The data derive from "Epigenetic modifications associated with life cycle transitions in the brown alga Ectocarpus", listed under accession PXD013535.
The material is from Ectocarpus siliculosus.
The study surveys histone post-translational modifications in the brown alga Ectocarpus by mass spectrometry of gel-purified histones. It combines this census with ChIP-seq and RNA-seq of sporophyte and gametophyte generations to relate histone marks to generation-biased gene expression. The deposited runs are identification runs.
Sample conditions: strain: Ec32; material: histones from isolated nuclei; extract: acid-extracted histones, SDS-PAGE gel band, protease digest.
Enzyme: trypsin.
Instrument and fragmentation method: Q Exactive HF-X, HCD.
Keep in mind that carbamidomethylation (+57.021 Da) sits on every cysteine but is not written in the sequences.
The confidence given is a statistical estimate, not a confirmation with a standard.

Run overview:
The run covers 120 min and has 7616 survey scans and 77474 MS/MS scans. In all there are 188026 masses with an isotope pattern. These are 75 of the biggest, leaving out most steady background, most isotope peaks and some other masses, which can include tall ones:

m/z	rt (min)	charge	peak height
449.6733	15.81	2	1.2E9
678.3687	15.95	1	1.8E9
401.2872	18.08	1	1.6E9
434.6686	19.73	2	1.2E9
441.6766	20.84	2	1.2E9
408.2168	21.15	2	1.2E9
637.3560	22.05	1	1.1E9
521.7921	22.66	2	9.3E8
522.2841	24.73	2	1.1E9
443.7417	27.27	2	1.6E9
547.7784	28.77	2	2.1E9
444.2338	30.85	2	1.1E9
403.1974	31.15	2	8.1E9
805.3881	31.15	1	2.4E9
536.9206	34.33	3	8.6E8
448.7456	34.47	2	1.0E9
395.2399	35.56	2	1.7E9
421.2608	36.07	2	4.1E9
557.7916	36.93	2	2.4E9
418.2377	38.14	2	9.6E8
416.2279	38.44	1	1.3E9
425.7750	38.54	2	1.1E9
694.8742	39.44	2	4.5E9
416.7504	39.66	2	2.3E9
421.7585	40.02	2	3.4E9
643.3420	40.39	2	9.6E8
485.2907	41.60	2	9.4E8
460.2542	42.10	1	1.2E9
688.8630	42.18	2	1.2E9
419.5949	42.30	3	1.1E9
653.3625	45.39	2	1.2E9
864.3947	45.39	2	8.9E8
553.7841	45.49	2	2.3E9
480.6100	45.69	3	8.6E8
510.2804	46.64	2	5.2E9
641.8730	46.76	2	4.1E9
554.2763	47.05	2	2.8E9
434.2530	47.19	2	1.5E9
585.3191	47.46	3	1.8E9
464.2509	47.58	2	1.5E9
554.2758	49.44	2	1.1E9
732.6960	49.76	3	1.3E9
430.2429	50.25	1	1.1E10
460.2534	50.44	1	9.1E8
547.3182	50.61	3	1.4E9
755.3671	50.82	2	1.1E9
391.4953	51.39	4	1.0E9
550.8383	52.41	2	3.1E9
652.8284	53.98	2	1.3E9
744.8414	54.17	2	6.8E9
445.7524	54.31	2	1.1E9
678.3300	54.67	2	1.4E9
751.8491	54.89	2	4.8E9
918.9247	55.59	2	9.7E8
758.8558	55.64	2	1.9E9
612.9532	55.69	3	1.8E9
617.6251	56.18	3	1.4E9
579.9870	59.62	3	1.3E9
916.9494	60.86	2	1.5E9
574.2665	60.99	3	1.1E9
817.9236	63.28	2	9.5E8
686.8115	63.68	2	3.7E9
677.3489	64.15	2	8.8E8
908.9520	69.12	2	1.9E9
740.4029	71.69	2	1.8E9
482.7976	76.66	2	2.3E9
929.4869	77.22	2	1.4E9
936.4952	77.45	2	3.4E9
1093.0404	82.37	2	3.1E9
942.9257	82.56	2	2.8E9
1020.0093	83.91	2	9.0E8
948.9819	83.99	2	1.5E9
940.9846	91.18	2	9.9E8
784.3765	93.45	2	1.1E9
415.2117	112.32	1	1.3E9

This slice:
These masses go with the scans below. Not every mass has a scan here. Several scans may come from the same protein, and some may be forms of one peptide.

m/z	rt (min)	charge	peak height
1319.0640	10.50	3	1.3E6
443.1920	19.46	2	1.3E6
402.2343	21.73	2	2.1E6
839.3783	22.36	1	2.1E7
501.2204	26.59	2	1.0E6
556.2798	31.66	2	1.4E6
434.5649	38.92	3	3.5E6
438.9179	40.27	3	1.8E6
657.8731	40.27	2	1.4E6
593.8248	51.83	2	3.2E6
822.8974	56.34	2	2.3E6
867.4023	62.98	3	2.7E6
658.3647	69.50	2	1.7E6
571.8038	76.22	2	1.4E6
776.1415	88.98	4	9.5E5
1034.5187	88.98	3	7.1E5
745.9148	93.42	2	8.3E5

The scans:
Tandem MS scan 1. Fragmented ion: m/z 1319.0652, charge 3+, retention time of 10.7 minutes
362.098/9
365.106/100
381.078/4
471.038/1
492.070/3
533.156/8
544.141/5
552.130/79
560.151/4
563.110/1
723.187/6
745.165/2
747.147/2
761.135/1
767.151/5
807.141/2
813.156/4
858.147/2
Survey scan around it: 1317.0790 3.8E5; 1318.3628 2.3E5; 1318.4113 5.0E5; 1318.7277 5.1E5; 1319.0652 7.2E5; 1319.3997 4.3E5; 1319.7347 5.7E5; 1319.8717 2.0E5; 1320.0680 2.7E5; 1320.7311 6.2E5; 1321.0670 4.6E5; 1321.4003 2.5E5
Peptide candidates: no reliable match

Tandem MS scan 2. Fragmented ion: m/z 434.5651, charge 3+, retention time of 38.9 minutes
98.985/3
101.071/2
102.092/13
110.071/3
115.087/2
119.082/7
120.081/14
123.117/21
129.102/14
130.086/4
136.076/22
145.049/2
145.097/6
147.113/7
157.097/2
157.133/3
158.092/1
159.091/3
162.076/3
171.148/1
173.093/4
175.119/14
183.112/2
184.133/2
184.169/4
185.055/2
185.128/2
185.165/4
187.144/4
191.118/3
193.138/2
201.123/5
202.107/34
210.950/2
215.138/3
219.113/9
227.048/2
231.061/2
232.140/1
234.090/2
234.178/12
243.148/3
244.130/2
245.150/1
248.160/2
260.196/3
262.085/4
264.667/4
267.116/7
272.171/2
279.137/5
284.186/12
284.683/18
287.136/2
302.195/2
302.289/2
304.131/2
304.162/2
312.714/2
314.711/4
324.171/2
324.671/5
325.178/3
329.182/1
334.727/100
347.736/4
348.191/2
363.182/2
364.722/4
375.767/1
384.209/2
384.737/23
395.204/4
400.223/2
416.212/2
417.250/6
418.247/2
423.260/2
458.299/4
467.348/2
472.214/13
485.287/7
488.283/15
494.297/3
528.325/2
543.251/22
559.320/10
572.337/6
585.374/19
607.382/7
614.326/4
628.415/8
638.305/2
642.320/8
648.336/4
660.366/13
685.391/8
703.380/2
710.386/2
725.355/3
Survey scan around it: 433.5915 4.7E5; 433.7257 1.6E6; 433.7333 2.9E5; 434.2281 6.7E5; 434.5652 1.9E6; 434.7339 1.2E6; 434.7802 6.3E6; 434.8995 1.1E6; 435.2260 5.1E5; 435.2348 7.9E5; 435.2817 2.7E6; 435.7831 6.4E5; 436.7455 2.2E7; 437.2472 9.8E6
Peptide candidates:
  READAVTAALER (firm, 99%)
From: Uncharacterized protein (Esi_0412_0008, D8LMZ3)
Fragment matches: {"y1-NH3+": 158.092, "y1+": 175.119, "y2-NH3+": 287.136, "y2+": 304.162, "b7-H2O++": 363.182, "y3-NH3+": 400.223, "y3+": 417.250, "b4+": 472.214, "y4+": 488.283, "b5+": 543.251, "y5+": 559.320, "a6+": 614.326, "b6+": 642.320, "y6+": 660.366, "b7-H2O+": 725.355}

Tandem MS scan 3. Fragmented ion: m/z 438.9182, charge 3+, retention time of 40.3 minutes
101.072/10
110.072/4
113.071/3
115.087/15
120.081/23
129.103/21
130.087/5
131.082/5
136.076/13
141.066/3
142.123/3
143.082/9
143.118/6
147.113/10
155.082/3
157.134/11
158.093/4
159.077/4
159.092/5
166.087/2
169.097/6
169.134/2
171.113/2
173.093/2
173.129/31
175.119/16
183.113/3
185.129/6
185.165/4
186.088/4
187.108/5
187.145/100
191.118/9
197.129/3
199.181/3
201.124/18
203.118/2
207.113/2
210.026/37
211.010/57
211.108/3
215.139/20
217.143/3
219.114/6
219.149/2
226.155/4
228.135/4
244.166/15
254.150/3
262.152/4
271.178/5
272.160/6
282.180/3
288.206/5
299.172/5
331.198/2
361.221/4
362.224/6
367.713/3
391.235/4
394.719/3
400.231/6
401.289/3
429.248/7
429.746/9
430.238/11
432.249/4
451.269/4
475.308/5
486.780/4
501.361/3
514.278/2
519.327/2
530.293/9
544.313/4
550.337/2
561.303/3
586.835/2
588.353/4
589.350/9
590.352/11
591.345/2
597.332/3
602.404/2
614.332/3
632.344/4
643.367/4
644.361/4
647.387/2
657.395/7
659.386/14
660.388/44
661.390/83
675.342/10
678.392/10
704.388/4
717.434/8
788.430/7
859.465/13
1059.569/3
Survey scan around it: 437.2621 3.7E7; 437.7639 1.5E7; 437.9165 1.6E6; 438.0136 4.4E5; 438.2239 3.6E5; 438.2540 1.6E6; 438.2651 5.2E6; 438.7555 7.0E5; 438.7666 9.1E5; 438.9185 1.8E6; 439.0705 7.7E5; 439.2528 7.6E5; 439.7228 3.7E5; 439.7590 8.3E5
Peptide candidates:
  AAISIALNEERK (good, 90%)
From: Uncharacterized protein (Esi_0412_0008, D8LMZ3)
Fragment matches: {"a2+": 115.087, "y1-H2O+": 129.103, "y1-NH3+": 130.087, "b2+": 143.082, "y1+": 147.113, "y6++": 394.719, "y7++": 430.238, "y8++": 486.780, "y9++": 530.293, "y4+": 561.303, "y10++": 586.835, "y5+": 675.342, "y6+": 788.430, "y7+": 859.465, "y9+": 1059.569}
Probably mixed in: AFLVNSPK, charge 2, m/z 438.25; its peaks: b2+ 219.114, y2+ 244.166, y3+ 331.198, y5+ 544.313, b6+ 632.344, y6+ 657.395

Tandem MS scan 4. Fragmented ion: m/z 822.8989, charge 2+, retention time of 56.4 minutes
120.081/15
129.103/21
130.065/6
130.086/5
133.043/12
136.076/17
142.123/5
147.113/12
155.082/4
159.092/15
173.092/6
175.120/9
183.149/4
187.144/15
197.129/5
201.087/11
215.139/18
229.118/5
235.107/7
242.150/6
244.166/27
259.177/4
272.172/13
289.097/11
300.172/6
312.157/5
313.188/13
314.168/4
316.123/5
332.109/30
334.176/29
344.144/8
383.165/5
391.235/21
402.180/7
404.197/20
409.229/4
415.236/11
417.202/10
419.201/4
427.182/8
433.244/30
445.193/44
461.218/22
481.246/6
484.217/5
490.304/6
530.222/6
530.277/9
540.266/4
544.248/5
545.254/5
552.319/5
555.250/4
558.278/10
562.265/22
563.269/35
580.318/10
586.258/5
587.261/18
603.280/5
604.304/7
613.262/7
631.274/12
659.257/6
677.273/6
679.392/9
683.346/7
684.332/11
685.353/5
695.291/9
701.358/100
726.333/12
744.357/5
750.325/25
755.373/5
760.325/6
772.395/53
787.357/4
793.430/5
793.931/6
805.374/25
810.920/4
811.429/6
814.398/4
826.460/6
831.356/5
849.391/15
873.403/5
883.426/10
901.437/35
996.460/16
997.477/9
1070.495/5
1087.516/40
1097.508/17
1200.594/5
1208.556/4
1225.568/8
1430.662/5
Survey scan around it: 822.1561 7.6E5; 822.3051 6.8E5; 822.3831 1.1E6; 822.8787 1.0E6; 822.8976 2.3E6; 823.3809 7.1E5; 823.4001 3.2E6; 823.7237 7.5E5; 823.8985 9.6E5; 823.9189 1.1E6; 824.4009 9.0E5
Peptide candidates:
  ITDDLWEAPGNNTAK (firm, 99%)
From: Uncharacterized protein (Esi_0412_0008, D8LMZ3)
Fragment matches: {"y1-H2O+": 129.103, "y1-NH3+": 130.086, "y1+": 147.113, "int. PG": 155.082, "immonium W": 159.092, "int. TA": 173.092, "a2+": 187.144, "b2-H2O+": 197.129, "int. EA": 201.087, "b2+": 215.139, "int. DL": 229.118, "int. LW": 300.172, "b3-H2O+": 312.157, "int. TDD": 332.109, "int. DDL": 344.144, "int. PGNN": 383.165, "a4+": 417.202, "b4-H2O+": 427.182, "y4+": 433.244, "b4+": 445.193, "int. WEAP": 484.217, "int. DDLW": 530.222, "b5-H2O+": 540.266, "int. PGNNTA": 555.250, "b5+": 558.278, "y6+": 604.304, "y7-H2O+": 683.346, "y7-NH3+": 684.332, "y7+": 701.358, "b6+": 744.357, "y8-NH3+": 755.373, "y8+": 772.395, "b7+": 873.403, "y9-H2O+": 883.426, "y9+": 901.437, "y10-NH3+": 1070.495, "y10+": 1087.516, "y11+": 1200.594, "y13+": 1430.662}

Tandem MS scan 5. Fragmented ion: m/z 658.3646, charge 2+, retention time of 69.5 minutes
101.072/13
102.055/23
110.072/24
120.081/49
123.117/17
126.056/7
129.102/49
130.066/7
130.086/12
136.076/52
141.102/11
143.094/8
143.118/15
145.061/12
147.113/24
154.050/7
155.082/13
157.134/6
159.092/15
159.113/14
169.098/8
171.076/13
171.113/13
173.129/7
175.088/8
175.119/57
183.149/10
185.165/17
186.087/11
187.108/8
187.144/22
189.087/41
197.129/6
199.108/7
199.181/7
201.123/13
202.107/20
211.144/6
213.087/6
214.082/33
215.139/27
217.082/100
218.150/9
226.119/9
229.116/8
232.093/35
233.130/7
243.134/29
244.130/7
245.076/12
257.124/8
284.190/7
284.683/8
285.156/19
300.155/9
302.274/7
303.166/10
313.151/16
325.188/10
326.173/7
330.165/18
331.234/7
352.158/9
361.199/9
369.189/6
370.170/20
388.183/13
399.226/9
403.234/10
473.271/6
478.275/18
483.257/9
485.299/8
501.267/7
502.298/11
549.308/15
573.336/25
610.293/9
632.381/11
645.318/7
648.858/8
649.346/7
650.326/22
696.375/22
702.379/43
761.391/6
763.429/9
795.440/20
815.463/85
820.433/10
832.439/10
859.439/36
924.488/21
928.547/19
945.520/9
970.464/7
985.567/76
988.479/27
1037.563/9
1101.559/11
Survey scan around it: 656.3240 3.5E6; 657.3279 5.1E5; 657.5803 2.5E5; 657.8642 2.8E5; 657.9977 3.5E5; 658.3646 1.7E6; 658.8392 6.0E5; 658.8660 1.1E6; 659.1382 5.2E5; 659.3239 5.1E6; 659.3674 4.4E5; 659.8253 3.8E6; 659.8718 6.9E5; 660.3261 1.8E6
Peptide candidates:
  SGSVGILEAVVER (firm, 99%)
From: Ankyrin repeat protein 1 (Esi_0239_0032, D7FST7)
Fragment matches: {"immonium E": 102.055, "b2+": 145.061, "y1+": 175.119, "b3-H2O+": 214.082, "int. GSV-H2O": 226.119, "b3+": 232.093, "int. GSV": 244.130, "int. EAV": 300.155, "b4-H2O+": 313.151, "b5-H2O+": 370.170, "b5+": 388.183, "y7-H2O++": 399.226, "y3+": 403.234, "a6+": 473.271, "b6-H2O+": 483.257, "b6+": 501.267, "y4+": 502.298, "y5+": 573.336, "y6+": 702.379, "y7+": 815.463, "y8+": 928.547, "y9+": 985.567}
Probably mixed in: SEIEYFAM[+15.9949]LAK, charge 2, m/z 659.32; its peaks: y1+ 147.113, b2+ 217.082, y2+ 218.150, b3+ 330.165, y3+ 331.234, y5+ 549.308, y6+ 696.375, y7+ 859.439, y8+ 988.479, y9+ 1101.559

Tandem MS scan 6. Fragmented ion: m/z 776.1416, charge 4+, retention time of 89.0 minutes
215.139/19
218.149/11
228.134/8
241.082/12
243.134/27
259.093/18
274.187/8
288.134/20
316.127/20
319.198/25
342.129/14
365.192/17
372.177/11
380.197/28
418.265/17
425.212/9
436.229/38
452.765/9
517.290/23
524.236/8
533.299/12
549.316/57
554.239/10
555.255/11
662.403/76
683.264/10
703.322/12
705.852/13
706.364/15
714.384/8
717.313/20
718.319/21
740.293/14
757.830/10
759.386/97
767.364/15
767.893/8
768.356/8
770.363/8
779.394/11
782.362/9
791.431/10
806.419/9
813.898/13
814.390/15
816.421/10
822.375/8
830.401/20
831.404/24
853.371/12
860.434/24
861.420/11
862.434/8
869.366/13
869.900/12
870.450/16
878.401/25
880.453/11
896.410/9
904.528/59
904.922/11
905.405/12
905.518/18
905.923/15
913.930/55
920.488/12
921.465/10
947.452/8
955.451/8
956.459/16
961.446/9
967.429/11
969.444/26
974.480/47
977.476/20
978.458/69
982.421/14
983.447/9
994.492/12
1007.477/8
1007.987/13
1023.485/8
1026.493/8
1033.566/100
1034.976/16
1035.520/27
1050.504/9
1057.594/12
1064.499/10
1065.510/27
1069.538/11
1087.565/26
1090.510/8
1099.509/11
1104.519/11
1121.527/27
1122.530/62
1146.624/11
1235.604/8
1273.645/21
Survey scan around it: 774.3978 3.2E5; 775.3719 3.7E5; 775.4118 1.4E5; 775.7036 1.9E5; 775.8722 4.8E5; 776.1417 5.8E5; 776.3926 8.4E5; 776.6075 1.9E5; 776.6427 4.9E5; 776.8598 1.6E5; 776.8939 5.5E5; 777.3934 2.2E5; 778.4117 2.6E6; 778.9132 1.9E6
Peptide candidates:
  NIHAILLEELEAESEHWINTPEDVTAK (firm, 99%)
From: Uncharacterized protein (Esi_0412_0008, D8LMZ3)
Fragment matches: {"int. LE-CO": 215.139, "y2+": 218.149, "b2+": 228.134, "int. EE-H2O": 241.082, "int. LE": 243.134, "int. EE": 259.093, "y3+": 319.198, "int. PED": 342.129, "b3+": 365.192, "int. LEE": 372.177, "y7++": 380.197, "y4+": 418.265, "b4+": 436.229, "b8++": 452.765, "b9++": 517.290, "y5+": 533.299, "b5+": 549.316, "b6+": 662.403, "y12++": 705.852, "y7+": 759.386, "y13++": 770.363, "y14++": 813.898, "y8+": 860.434, "y15-NH3++": 869.900, "y15++": 878.401, "b8+": 904.528, "y16-H2O++": 904.922, "y16-NH3++": 905.405, "y16++": 913.930, "y9-H2O+": 956.459, "y17-H2O++": 969.444, "y9+": 974.480, "y17++": 978.458, "b17++": 1007.987, "y18-NH3++": 1026.493, "b9+": 1033.566, "y18++": 1034.976, "y10-H2O+": 1069.538, "y10+": 1087.565, "y19-H2O++": 1090.510, "y19++": 1099.509, "y11+": 1273.645}

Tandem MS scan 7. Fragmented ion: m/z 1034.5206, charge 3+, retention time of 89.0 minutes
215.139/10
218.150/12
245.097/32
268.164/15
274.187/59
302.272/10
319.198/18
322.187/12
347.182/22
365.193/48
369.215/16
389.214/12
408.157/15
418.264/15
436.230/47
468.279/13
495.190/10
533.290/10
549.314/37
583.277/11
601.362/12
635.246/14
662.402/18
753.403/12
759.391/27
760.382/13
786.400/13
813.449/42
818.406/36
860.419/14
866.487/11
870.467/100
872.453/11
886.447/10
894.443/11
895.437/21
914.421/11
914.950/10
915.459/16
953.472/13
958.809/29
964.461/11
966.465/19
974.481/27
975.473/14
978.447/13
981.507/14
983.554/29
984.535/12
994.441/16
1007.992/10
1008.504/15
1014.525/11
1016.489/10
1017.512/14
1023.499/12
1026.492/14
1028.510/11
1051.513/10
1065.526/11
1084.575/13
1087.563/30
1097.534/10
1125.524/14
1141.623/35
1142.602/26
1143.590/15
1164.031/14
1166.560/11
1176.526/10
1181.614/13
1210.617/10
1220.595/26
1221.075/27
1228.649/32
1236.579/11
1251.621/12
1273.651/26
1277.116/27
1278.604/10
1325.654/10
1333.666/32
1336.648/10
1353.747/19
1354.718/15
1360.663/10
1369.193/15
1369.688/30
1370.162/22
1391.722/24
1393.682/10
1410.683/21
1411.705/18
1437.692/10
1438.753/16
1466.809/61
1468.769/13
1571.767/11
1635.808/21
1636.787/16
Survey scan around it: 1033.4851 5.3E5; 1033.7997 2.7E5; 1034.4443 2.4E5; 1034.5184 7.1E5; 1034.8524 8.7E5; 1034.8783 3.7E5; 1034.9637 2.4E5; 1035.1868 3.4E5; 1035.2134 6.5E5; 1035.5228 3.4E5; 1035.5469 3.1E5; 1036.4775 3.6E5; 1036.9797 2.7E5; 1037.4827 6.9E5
The same neutral mass as scan 6, at another charge and at about the same time. Recurring here: that scan's y4+, y5+, y7+, y8+, y9+, y10+, y11+ and y17++.
Peptide candidates:
  NIHAILLEELEAESEHWINTPEDVTAK (firm, 99%)
From: Uncharacterized protein (Esi_0412_0008, D8LMZ3)
Fragment matches: {"y2+": 218.150, "y3+": 319.198, "int. IHA": 322.187, "b3-H2O+": 347.182, "b3+": 365.193, "y4+": 418.264, "b4+": 436.230, "y5+": 533.290, "b5+": 549.314, "b6+": 662.402, "y7+": 759.391, "y8+": 860.419, "b16++": 914.950, "b16++ isotope": 915.459, "y25+++": 958.809, "y9+": 974.481, "y17++": 978.447, "b17++": 1007.992, "y18-NH3++": 1026.492, "parent-H2O+++": 1028.510, "y10+": 1087.563, "y20++": 1164.031, "b21++": 1220.595, "y11+": 1273.651, "y22++": 1277.116, "y23++": 1333.666, "y24-NH3++": 1360.663, "y24++": 1369.193, "y24++ isotope": 1369.688, "y12-NH3+": 1393.682, "y12+": 1410.683, "y25++": 1437.692}

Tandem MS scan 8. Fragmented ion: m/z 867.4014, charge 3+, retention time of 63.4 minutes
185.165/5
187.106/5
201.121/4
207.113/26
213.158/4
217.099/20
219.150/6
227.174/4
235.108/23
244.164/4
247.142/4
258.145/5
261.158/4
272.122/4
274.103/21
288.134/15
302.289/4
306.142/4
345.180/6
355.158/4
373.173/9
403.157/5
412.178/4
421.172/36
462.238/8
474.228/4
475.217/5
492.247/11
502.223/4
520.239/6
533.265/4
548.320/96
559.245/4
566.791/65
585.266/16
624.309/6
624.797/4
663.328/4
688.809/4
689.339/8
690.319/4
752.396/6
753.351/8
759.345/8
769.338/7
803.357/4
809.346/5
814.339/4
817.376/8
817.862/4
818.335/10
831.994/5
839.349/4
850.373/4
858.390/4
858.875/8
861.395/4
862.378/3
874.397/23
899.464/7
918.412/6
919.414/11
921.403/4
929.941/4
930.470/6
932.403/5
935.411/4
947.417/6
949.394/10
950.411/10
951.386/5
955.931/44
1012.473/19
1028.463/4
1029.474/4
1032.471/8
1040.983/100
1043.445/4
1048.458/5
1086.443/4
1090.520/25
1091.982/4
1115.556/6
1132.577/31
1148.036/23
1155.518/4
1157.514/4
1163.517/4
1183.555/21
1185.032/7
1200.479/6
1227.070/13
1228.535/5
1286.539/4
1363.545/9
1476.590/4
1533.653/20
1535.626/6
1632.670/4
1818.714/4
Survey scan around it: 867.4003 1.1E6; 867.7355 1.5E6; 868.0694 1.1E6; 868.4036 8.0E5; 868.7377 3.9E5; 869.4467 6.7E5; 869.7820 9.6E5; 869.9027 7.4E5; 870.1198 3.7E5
Peptide candidates:
  FSADVGLYNQEEDPSERDPYLR (firm, 99%)
From: Uncharacterized protein (Esi_0412_0008, D8LMZ3)
Fragment matches: {"a2+": 207.113, "b2-H2O+": 217.099, "b2+": 235.108, "int. DVG": 272.122, "int. SAD": 274.103, "b3-H2O+": 288.134, "b3+": 306.142, "int. SADV": 373.173, "b4-H2O+": 403.157, "b4+": 421.172, "a5+": 492.247, "b5+": 520.239, "y4+": 548.320, "y9++": 566.791, "int. PSERD": 585.266, "y10++": 624.309, "y12++": 753.351, "y13++": 817.376, "parent-H2O+++": 861.395, "y14++": 874.397, "y15-NH3++": 947.417, "y15++": 955.931, "y16++": 1012.473, "y17-NH3++": 1032.471, "y17++": 1040.983, "y18++": 1090.520, "y9-NH3+": 1115.556, "y9+": 1132.577, "y19++": 1148.036, "y20++": 1183.555, "y21++": 1227.070}

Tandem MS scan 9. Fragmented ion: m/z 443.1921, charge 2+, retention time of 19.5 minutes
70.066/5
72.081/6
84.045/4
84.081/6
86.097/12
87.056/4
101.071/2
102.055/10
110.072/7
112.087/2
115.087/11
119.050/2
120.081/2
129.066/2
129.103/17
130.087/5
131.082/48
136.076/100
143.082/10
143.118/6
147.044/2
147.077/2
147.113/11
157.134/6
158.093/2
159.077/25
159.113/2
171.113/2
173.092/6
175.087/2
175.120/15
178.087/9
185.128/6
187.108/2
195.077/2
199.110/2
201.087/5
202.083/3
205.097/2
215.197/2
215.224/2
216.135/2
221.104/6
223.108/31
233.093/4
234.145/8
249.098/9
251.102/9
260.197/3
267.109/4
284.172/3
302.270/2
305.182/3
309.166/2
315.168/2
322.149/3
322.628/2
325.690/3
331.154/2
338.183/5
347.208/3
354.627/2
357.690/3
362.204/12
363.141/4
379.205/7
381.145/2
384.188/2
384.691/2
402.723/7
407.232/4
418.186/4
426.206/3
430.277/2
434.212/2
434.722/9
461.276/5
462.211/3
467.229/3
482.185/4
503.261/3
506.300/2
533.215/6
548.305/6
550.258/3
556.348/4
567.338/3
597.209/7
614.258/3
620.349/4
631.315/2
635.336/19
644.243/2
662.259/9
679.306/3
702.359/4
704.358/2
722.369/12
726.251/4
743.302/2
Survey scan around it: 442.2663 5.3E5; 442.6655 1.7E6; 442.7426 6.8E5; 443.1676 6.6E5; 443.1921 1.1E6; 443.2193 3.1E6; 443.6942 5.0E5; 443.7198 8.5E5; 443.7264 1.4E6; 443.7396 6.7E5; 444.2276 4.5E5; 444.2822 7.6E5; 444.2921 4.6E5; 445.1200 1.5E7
Peptide candidates:
  AAEM[+15.9949]EYR (firm, 99%)
From: Uncharacterized protein (Esi_0412_0008, D8LMZ3)
Fragment matches: {"immonium E-H2O": 84.045, "immonium E": 102.055, "immonium R-NH3": 112.087, "a2+": 115.087, "immonium Y": 136.076, "b2+": 143.082, "y1-NH3+": 158.093, "y1+": 175.120, "y2+": 338.183, "y3+": 467.229, "y4-CH4SO+": 550.258, "y4+": 614.258, "y5-CH4SO+": 679.306, "y5+": 743.302}

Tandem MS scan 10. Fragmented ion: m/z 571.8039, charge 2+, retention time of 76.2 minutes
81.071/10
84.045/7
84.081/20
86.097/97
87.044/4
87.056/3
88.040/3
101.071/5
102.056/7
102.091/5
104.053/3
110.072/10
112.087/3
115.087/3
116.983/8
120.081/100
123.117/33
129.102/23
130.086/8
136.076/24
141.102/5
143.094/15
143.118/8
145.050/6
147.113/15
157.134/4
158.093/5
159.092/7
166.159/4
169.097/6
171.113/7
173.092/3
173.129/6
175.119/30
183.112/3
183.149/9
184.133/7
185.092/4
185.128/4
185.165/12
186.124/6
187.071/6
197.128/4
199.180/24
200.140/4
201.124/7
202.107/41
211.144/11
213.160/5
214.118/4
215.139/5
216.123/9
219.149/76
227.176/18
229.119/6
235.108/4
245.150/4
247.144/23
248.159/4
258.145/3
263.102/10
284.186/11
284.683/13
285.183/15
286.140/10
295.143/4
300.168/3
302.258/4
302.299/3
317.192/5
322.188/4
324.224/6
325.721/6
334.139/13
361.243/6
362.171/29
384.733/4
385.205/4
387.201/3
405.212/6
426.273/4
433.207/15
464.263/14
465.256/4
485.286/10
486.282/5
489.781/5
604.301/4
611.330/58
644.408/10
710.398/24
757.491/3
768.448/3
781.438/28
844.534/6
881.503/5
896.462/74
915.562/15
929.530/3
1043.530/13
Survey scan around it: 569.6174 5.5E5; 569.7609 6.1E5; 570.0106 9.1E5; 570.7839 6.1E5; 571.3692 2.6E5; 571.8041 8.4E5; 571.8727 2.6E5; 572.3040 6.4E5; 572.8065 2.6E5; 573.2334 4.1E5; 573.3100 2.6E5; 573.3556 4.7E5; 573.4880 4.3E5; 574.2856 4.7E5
Peptide candidates:
  VFDAVFFAAR (firm, 99%)
From: Ankyrin repeat protein 1 (Esi_0239_0032, D7FST7)
Fragment matches: {"immonium D": 88.040, "immonium R-NH3": 112.087, "immonium F": 120.081, "y1-NH3+": 158.093, "y1+": 175.119, "a2+": 219.149, "b2+": 247.144, "int. DAV": 286.140, "y3-NH3+": 300.168, "y3+": 317.192, "int. FDA": 334.139, "b3+": 362.171, "a4+": 405.212, "b4+": 433.207, "y4+": 464.263, "y5+": 611.330, "y6+": 710.398, "y7+": 781.438, "y8+": 896.462, "y9+": 1043.530}

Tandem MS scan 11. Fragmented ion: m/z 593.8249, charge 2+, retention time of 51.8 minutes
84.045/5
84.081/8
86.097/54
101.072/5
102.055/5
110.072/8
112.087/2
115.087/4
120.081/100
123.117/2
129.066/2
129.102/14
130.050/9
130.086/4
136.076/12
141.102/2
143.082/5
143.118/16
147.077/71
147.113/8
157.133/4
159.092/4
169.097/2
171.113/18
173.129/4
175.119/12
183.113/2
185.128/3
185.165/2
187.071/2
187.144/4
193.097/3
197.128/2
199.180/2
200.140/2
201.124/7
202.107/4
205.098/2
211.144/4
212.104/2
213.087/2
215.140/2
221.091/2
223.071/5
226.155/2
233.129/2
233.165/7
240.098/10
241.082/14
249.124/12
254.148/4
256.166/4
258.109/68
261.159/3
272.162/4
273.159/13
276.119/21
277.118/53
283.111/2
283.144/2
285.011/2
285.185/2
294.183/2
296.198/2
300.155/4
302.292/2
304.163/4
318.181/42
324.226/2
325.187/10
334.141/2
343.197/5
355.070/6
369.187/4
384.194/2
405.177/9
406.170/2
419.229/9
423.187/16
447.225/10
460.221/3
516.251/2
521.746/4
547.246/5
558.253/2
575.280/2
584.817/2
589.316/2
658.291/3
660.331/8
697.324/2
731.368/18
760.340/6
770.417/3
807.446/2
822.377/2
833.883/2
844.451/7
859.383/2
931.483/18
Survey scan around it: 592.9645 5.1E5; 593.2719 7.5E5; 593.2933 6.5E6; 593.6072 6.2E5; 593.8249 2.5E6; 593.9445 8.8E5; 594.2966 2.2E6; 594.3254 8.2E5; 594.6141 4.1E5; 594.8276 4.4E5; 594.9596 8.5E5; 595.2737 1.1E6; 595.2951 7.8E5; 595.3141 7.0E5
Against scan 3, the neutral mass is about 128.10 Da lighter. The peaks in common include scan 3's b2+. Moved by the same mass: scan 3's y5+ to 547.246 (y4+ here), y6+ to 660.331 (y5+ here), y7+ to 731.368 (y6+ here), y9+ to 931.483 (y8+ here).
Peptide candidates:
  AAISIALNEER (firm, 99%)
From: Uncharacterized protein (Esi_0412_0008, D8LMZ3)
Fragment matches: {"immonium E-H2O": 84.045, "immonium L/I": 86.097, "immonium E": 102.055, "immonium R-NH3": 112.087, "a2+": 115.087, "b2+": 143.082, "y1+": 175.119, "b3+": 256.166, "y2+": 304.163, "b4-H2O+": 325.187, "b4+": 343.197, "y4+": 547.246, "parent-H2O++": 584.817, "y5+": 660.331, "y6+": 731.368, "y7+": 844.451, "y8+": 931.483}

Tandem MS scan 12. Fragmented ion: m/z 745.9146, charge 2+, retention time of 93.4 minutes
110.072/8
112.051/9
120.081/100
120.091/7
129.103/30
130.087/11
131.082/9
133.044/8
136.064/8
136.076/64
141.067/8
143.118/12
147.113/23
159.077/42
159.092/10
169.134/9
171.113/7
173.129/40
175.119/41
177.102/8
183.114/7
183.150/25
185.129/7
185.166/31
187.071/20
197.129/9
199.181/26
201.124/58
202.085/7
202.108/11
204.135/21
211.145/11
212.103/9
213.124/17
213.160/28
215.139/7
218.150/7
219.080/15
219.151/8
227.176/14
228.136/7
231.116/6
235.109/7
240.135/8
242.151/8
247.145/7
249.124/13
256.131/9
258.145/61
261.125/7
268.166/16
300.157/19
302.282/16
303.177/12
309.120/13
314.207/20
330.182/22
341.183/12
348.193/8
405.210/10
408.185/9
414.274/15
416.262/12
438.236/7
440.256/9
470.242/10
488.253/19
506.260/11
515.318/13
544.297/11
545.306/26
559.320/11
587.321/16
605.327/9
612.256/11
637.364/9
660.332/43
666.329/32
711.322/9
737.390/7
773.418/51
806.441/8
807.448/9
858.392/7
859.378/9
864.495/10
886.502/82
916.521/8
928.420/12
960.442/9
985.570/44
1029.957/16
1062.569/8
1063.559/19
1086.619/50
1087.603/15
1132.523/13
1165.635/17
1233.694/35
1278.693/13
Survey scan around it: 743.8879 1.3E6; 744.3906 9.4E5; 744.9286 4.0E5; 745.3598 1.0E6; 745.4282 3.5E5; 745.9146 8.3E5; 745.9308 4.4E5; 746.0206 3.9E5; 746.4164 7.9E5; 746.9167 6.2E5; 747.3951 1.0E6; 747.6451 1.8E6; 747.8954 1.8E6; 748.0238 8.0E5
Peptide candidates:
  SAVFTVILDELQR (firm, 99%)
From: Ankyrin repeat protein 1 (Esi_0239_0032, D7FST7)
Fragment matches: {"immonium F": 120.081, "a2+": 131.082, "b2-H2O+": 141.067, "b2+": 159.077, "y1+": 175.119, "b3-H2O+": 240.135, "b3+": 258.145, "y2+": 303.177, "int. TVI": 314.207, "int. VFT-H2O": 330.182, "int. VFT": 348.193, "b4+": 405.210, "y3+": 416.262, "b5-H2O+": 488.253, "b5+": 506.260, "y4+": 545.306, "b6-H2O+": 587.321, "b6+": 605.327, "y5+": 660.332, "y6+": 773.418, "y7+": 886.502, "y8+": 985.570, "y9+": 1086.619, "y10+": 1233.694}

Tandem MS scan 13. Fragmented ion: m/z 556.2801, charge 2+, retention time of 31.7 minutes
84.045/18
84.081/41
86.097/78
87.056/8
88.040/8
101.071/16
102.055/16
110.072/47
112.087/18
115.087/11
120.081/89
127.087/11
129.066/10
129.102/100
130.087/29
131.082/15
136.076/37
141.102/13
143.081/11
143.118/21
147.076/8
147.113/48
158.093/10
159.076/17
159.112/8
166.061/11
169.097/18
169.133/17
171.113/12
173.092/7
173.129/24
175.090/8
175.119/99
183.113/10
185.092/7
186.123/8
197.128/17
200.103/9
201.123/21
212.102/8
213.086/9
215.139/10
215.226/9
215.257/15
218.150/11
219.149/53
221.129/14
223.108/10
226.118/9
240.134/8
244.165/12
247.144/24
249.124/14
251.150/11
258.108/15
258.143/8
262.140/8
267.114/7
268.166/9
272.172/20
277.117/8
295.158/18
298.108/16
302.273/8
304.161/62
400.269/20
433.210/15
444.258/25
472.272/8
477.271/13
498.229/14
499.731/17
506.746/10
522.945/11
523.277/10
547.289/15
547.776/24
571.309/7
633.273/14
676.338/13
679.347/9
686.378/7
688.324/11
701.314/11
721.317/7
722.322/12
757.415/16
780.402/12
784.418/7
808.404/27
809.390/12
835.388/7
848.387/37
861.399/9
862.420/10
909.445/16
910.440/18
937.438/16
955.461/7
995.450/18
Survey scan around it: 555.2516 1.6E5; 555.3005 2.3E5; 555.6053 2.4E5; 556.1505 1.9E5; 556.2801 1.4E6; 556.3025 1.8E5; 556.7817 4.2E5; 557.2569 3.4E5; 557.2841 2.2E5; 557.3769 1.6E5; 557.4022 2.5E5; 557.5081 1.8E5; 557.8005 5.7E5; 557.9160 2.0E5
Peptide candidates:
  VFFEREER (firm, 99%)
From: Uncharacterized protein (Esi_0412_0008, D8LMZ3)
Fragment matches: {"immonium E-H2O": 84.045, "immonium E": 102.055, "immonium R-NH3": 112.087, "immonium F": 120.081, "y1-NH3+": 158.093, "y1+": 175.119, "a2+": 219.149, "b2+": 247.144, "y4++": 295.158, "y2+": 304.161, "y3+": 433.210, "y7-NH3++": 498.229, "y7++": 506.746, "parent-NH3++": 547.776, "b5+": 679.347, "y5-NH3+": 701.314, "a6+": 780.402, "b6+": 808.404, "y6-NH3+": 848.387, "a7+": 909.445, "b7+": 937.438, "y7-NH3+": 995.450}

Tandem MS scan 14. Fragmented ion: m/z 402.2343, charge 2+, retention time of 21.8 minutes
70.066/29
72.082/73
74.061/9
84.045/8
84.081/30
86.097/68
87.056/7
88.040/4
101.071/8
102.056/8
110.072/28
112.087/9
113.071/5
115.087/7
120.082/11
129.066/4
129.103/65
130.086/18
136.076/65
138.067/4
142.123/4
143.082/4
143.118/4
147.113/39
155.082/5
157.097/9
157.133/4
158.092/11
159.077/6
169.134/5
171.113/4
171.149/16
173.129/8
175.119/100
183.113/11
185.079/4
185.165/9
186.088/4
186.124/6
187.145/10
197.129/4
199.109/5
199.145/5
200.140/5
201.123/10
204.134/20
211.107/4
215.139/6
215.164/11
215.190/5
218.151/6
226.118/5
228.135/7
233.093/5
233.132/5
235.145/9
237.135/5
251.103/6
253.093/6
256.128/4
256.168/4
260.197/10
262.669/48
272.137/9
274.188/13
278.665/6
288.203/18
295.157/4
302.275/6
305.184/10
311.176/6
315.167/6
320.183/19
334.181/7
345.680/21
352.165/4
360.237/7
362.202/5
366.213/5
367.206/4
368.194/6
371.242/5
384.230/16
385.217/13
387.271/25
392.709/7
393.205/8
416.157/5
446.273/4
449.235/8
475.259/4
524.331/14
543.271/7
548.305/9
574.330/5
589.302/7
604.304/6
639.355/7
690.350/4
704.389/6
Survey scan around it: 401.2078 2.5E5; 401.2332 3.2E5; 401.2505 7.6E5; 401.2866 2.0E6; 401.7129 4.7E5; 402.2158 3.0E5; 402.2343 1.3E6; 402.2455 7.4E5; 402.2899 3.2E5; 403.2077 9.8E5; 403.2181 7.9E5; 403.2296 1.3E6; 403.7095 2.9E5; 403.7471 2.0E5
Peptide candidates: not identified

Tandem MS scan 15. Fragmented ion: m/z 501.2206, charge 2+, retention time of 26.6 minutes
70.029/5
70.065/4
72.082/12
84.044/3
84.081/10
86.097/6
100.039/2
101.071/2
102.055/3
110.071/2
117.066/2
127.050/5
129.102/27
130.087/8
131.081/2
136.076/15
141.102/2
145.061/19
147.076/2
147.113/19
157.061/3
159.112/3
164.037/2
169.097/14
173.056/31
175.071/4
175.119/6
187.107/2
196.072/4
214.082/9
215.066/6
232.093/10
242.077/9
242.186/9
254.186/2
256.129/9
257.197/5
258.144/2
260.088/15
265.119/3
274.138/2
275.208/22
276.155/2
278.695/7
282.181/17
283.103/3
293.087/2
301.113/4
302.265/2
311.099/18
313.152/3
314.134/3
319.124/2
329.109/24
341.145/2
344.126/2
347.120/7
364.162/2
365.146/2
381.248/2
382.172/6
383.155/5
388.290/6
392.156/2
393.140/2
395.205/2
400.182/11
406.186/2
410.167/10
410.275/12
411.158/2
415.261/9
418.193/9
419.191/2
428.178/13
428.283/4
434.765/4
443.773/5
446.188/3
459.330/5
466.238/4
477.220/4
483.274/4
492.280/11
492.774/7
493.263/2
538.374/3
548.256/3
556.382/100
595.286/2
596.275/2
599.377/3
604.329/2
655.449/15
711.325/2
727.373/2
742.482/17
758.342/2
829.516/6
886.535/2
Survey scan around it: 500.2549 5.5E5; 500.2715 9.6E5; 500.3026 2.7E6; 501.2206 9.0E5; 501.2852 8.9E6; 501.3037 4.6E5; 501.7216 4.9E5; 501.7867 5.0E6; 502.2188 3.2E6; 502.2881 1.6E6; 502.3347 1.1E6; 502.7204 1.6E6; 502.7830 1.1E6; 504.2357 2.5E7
Peptide candidates:
  ENYEAGYR (fair, 70%)
From: Uncharacterized protein (Esi_0412_0008, D8LMZ3), if the peptide is right
Fragment matches: {"immonium E-H2O": 84.044, "a1+": 102.055, "immonium Y": 136.076, "y1+": 175.119, "y3+": 395.205, "y7-NH3++": 428.178, "y4+": 466.238, "y5+": 595.286, "y6+": 758.342}

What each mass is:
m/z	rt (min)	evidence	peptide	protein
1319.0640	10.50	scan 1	unknown	-
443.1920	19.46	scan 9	AAEM[+15.9949]EYR	Uncharacterized protein (D8LMZ3)
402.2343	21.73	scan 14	unknown	-
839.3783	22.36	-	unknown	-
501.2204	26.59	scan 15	ENYEAGYR (uncertain)	Uncharacterized protein (D8LMZ3), if the peptide is right
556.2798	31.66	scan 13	VFFEREER	Uncharacterized protein (D8LMZ3)
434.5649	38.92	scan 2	READAVTAALER	Uncharacterized protein (D8LMZ3)
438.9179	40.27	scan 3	AAISIALNEERK	Uncharacterized protein (D8LMZ3)
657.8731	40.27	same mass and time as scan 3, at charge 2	AAISIALNEERK	Uncharacterized protein (D8LMZ3)
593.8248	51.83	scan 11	AAISIALNEER	Uncharacterized protein (D8LMZ3)
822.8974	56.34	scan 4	ITDDLWEAPGNNTAK	Uncharacterized protein (D8LMZ3)
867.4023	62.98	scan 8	FSADVGLYNQEEDPSERDPYLR	Uncharacterized protein (D8LMZ3)
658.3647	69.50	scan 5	SGSVGILEAVVER	Ankyrin repeat protein 1 (D7FST7)
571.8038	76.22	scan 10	VFDAVFFAAR	Ankyrin repeat protein 1 (D7FST7)
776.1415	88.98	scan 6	NIHAILLEELEAESEHWINTPEDVTAK	Uncharacterized protein (D8LMZ3)
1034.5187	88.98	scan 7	NIHAILLEELEAESEHWINTPEDVTAK	Uncharacterized protein (D8LMZ3)
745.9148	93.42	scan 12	SAVFTVILDELQR	Ankyrin repeat protein 1 (D7FST7)

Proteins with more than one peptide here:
- Scans 2, 3, 4, 6, 7, 8, 9, 11 and 13: 8 peptides of Uncharacterized protein (Esi_0412_0008, D8LMZ3). These scans cover residues 99-105, 123-134, 152-163, 180-187, 190-231 and 244-265 of its 337 residues. Scan 15 may belong here too.
- Scans 5, 10 and 12: 3 peptides of Ankyrin repeat protein 1 (Esi_0239_0032, D7FST7). These scans cover residues 128-140, 170-182 and 364-373 of its 447 residues.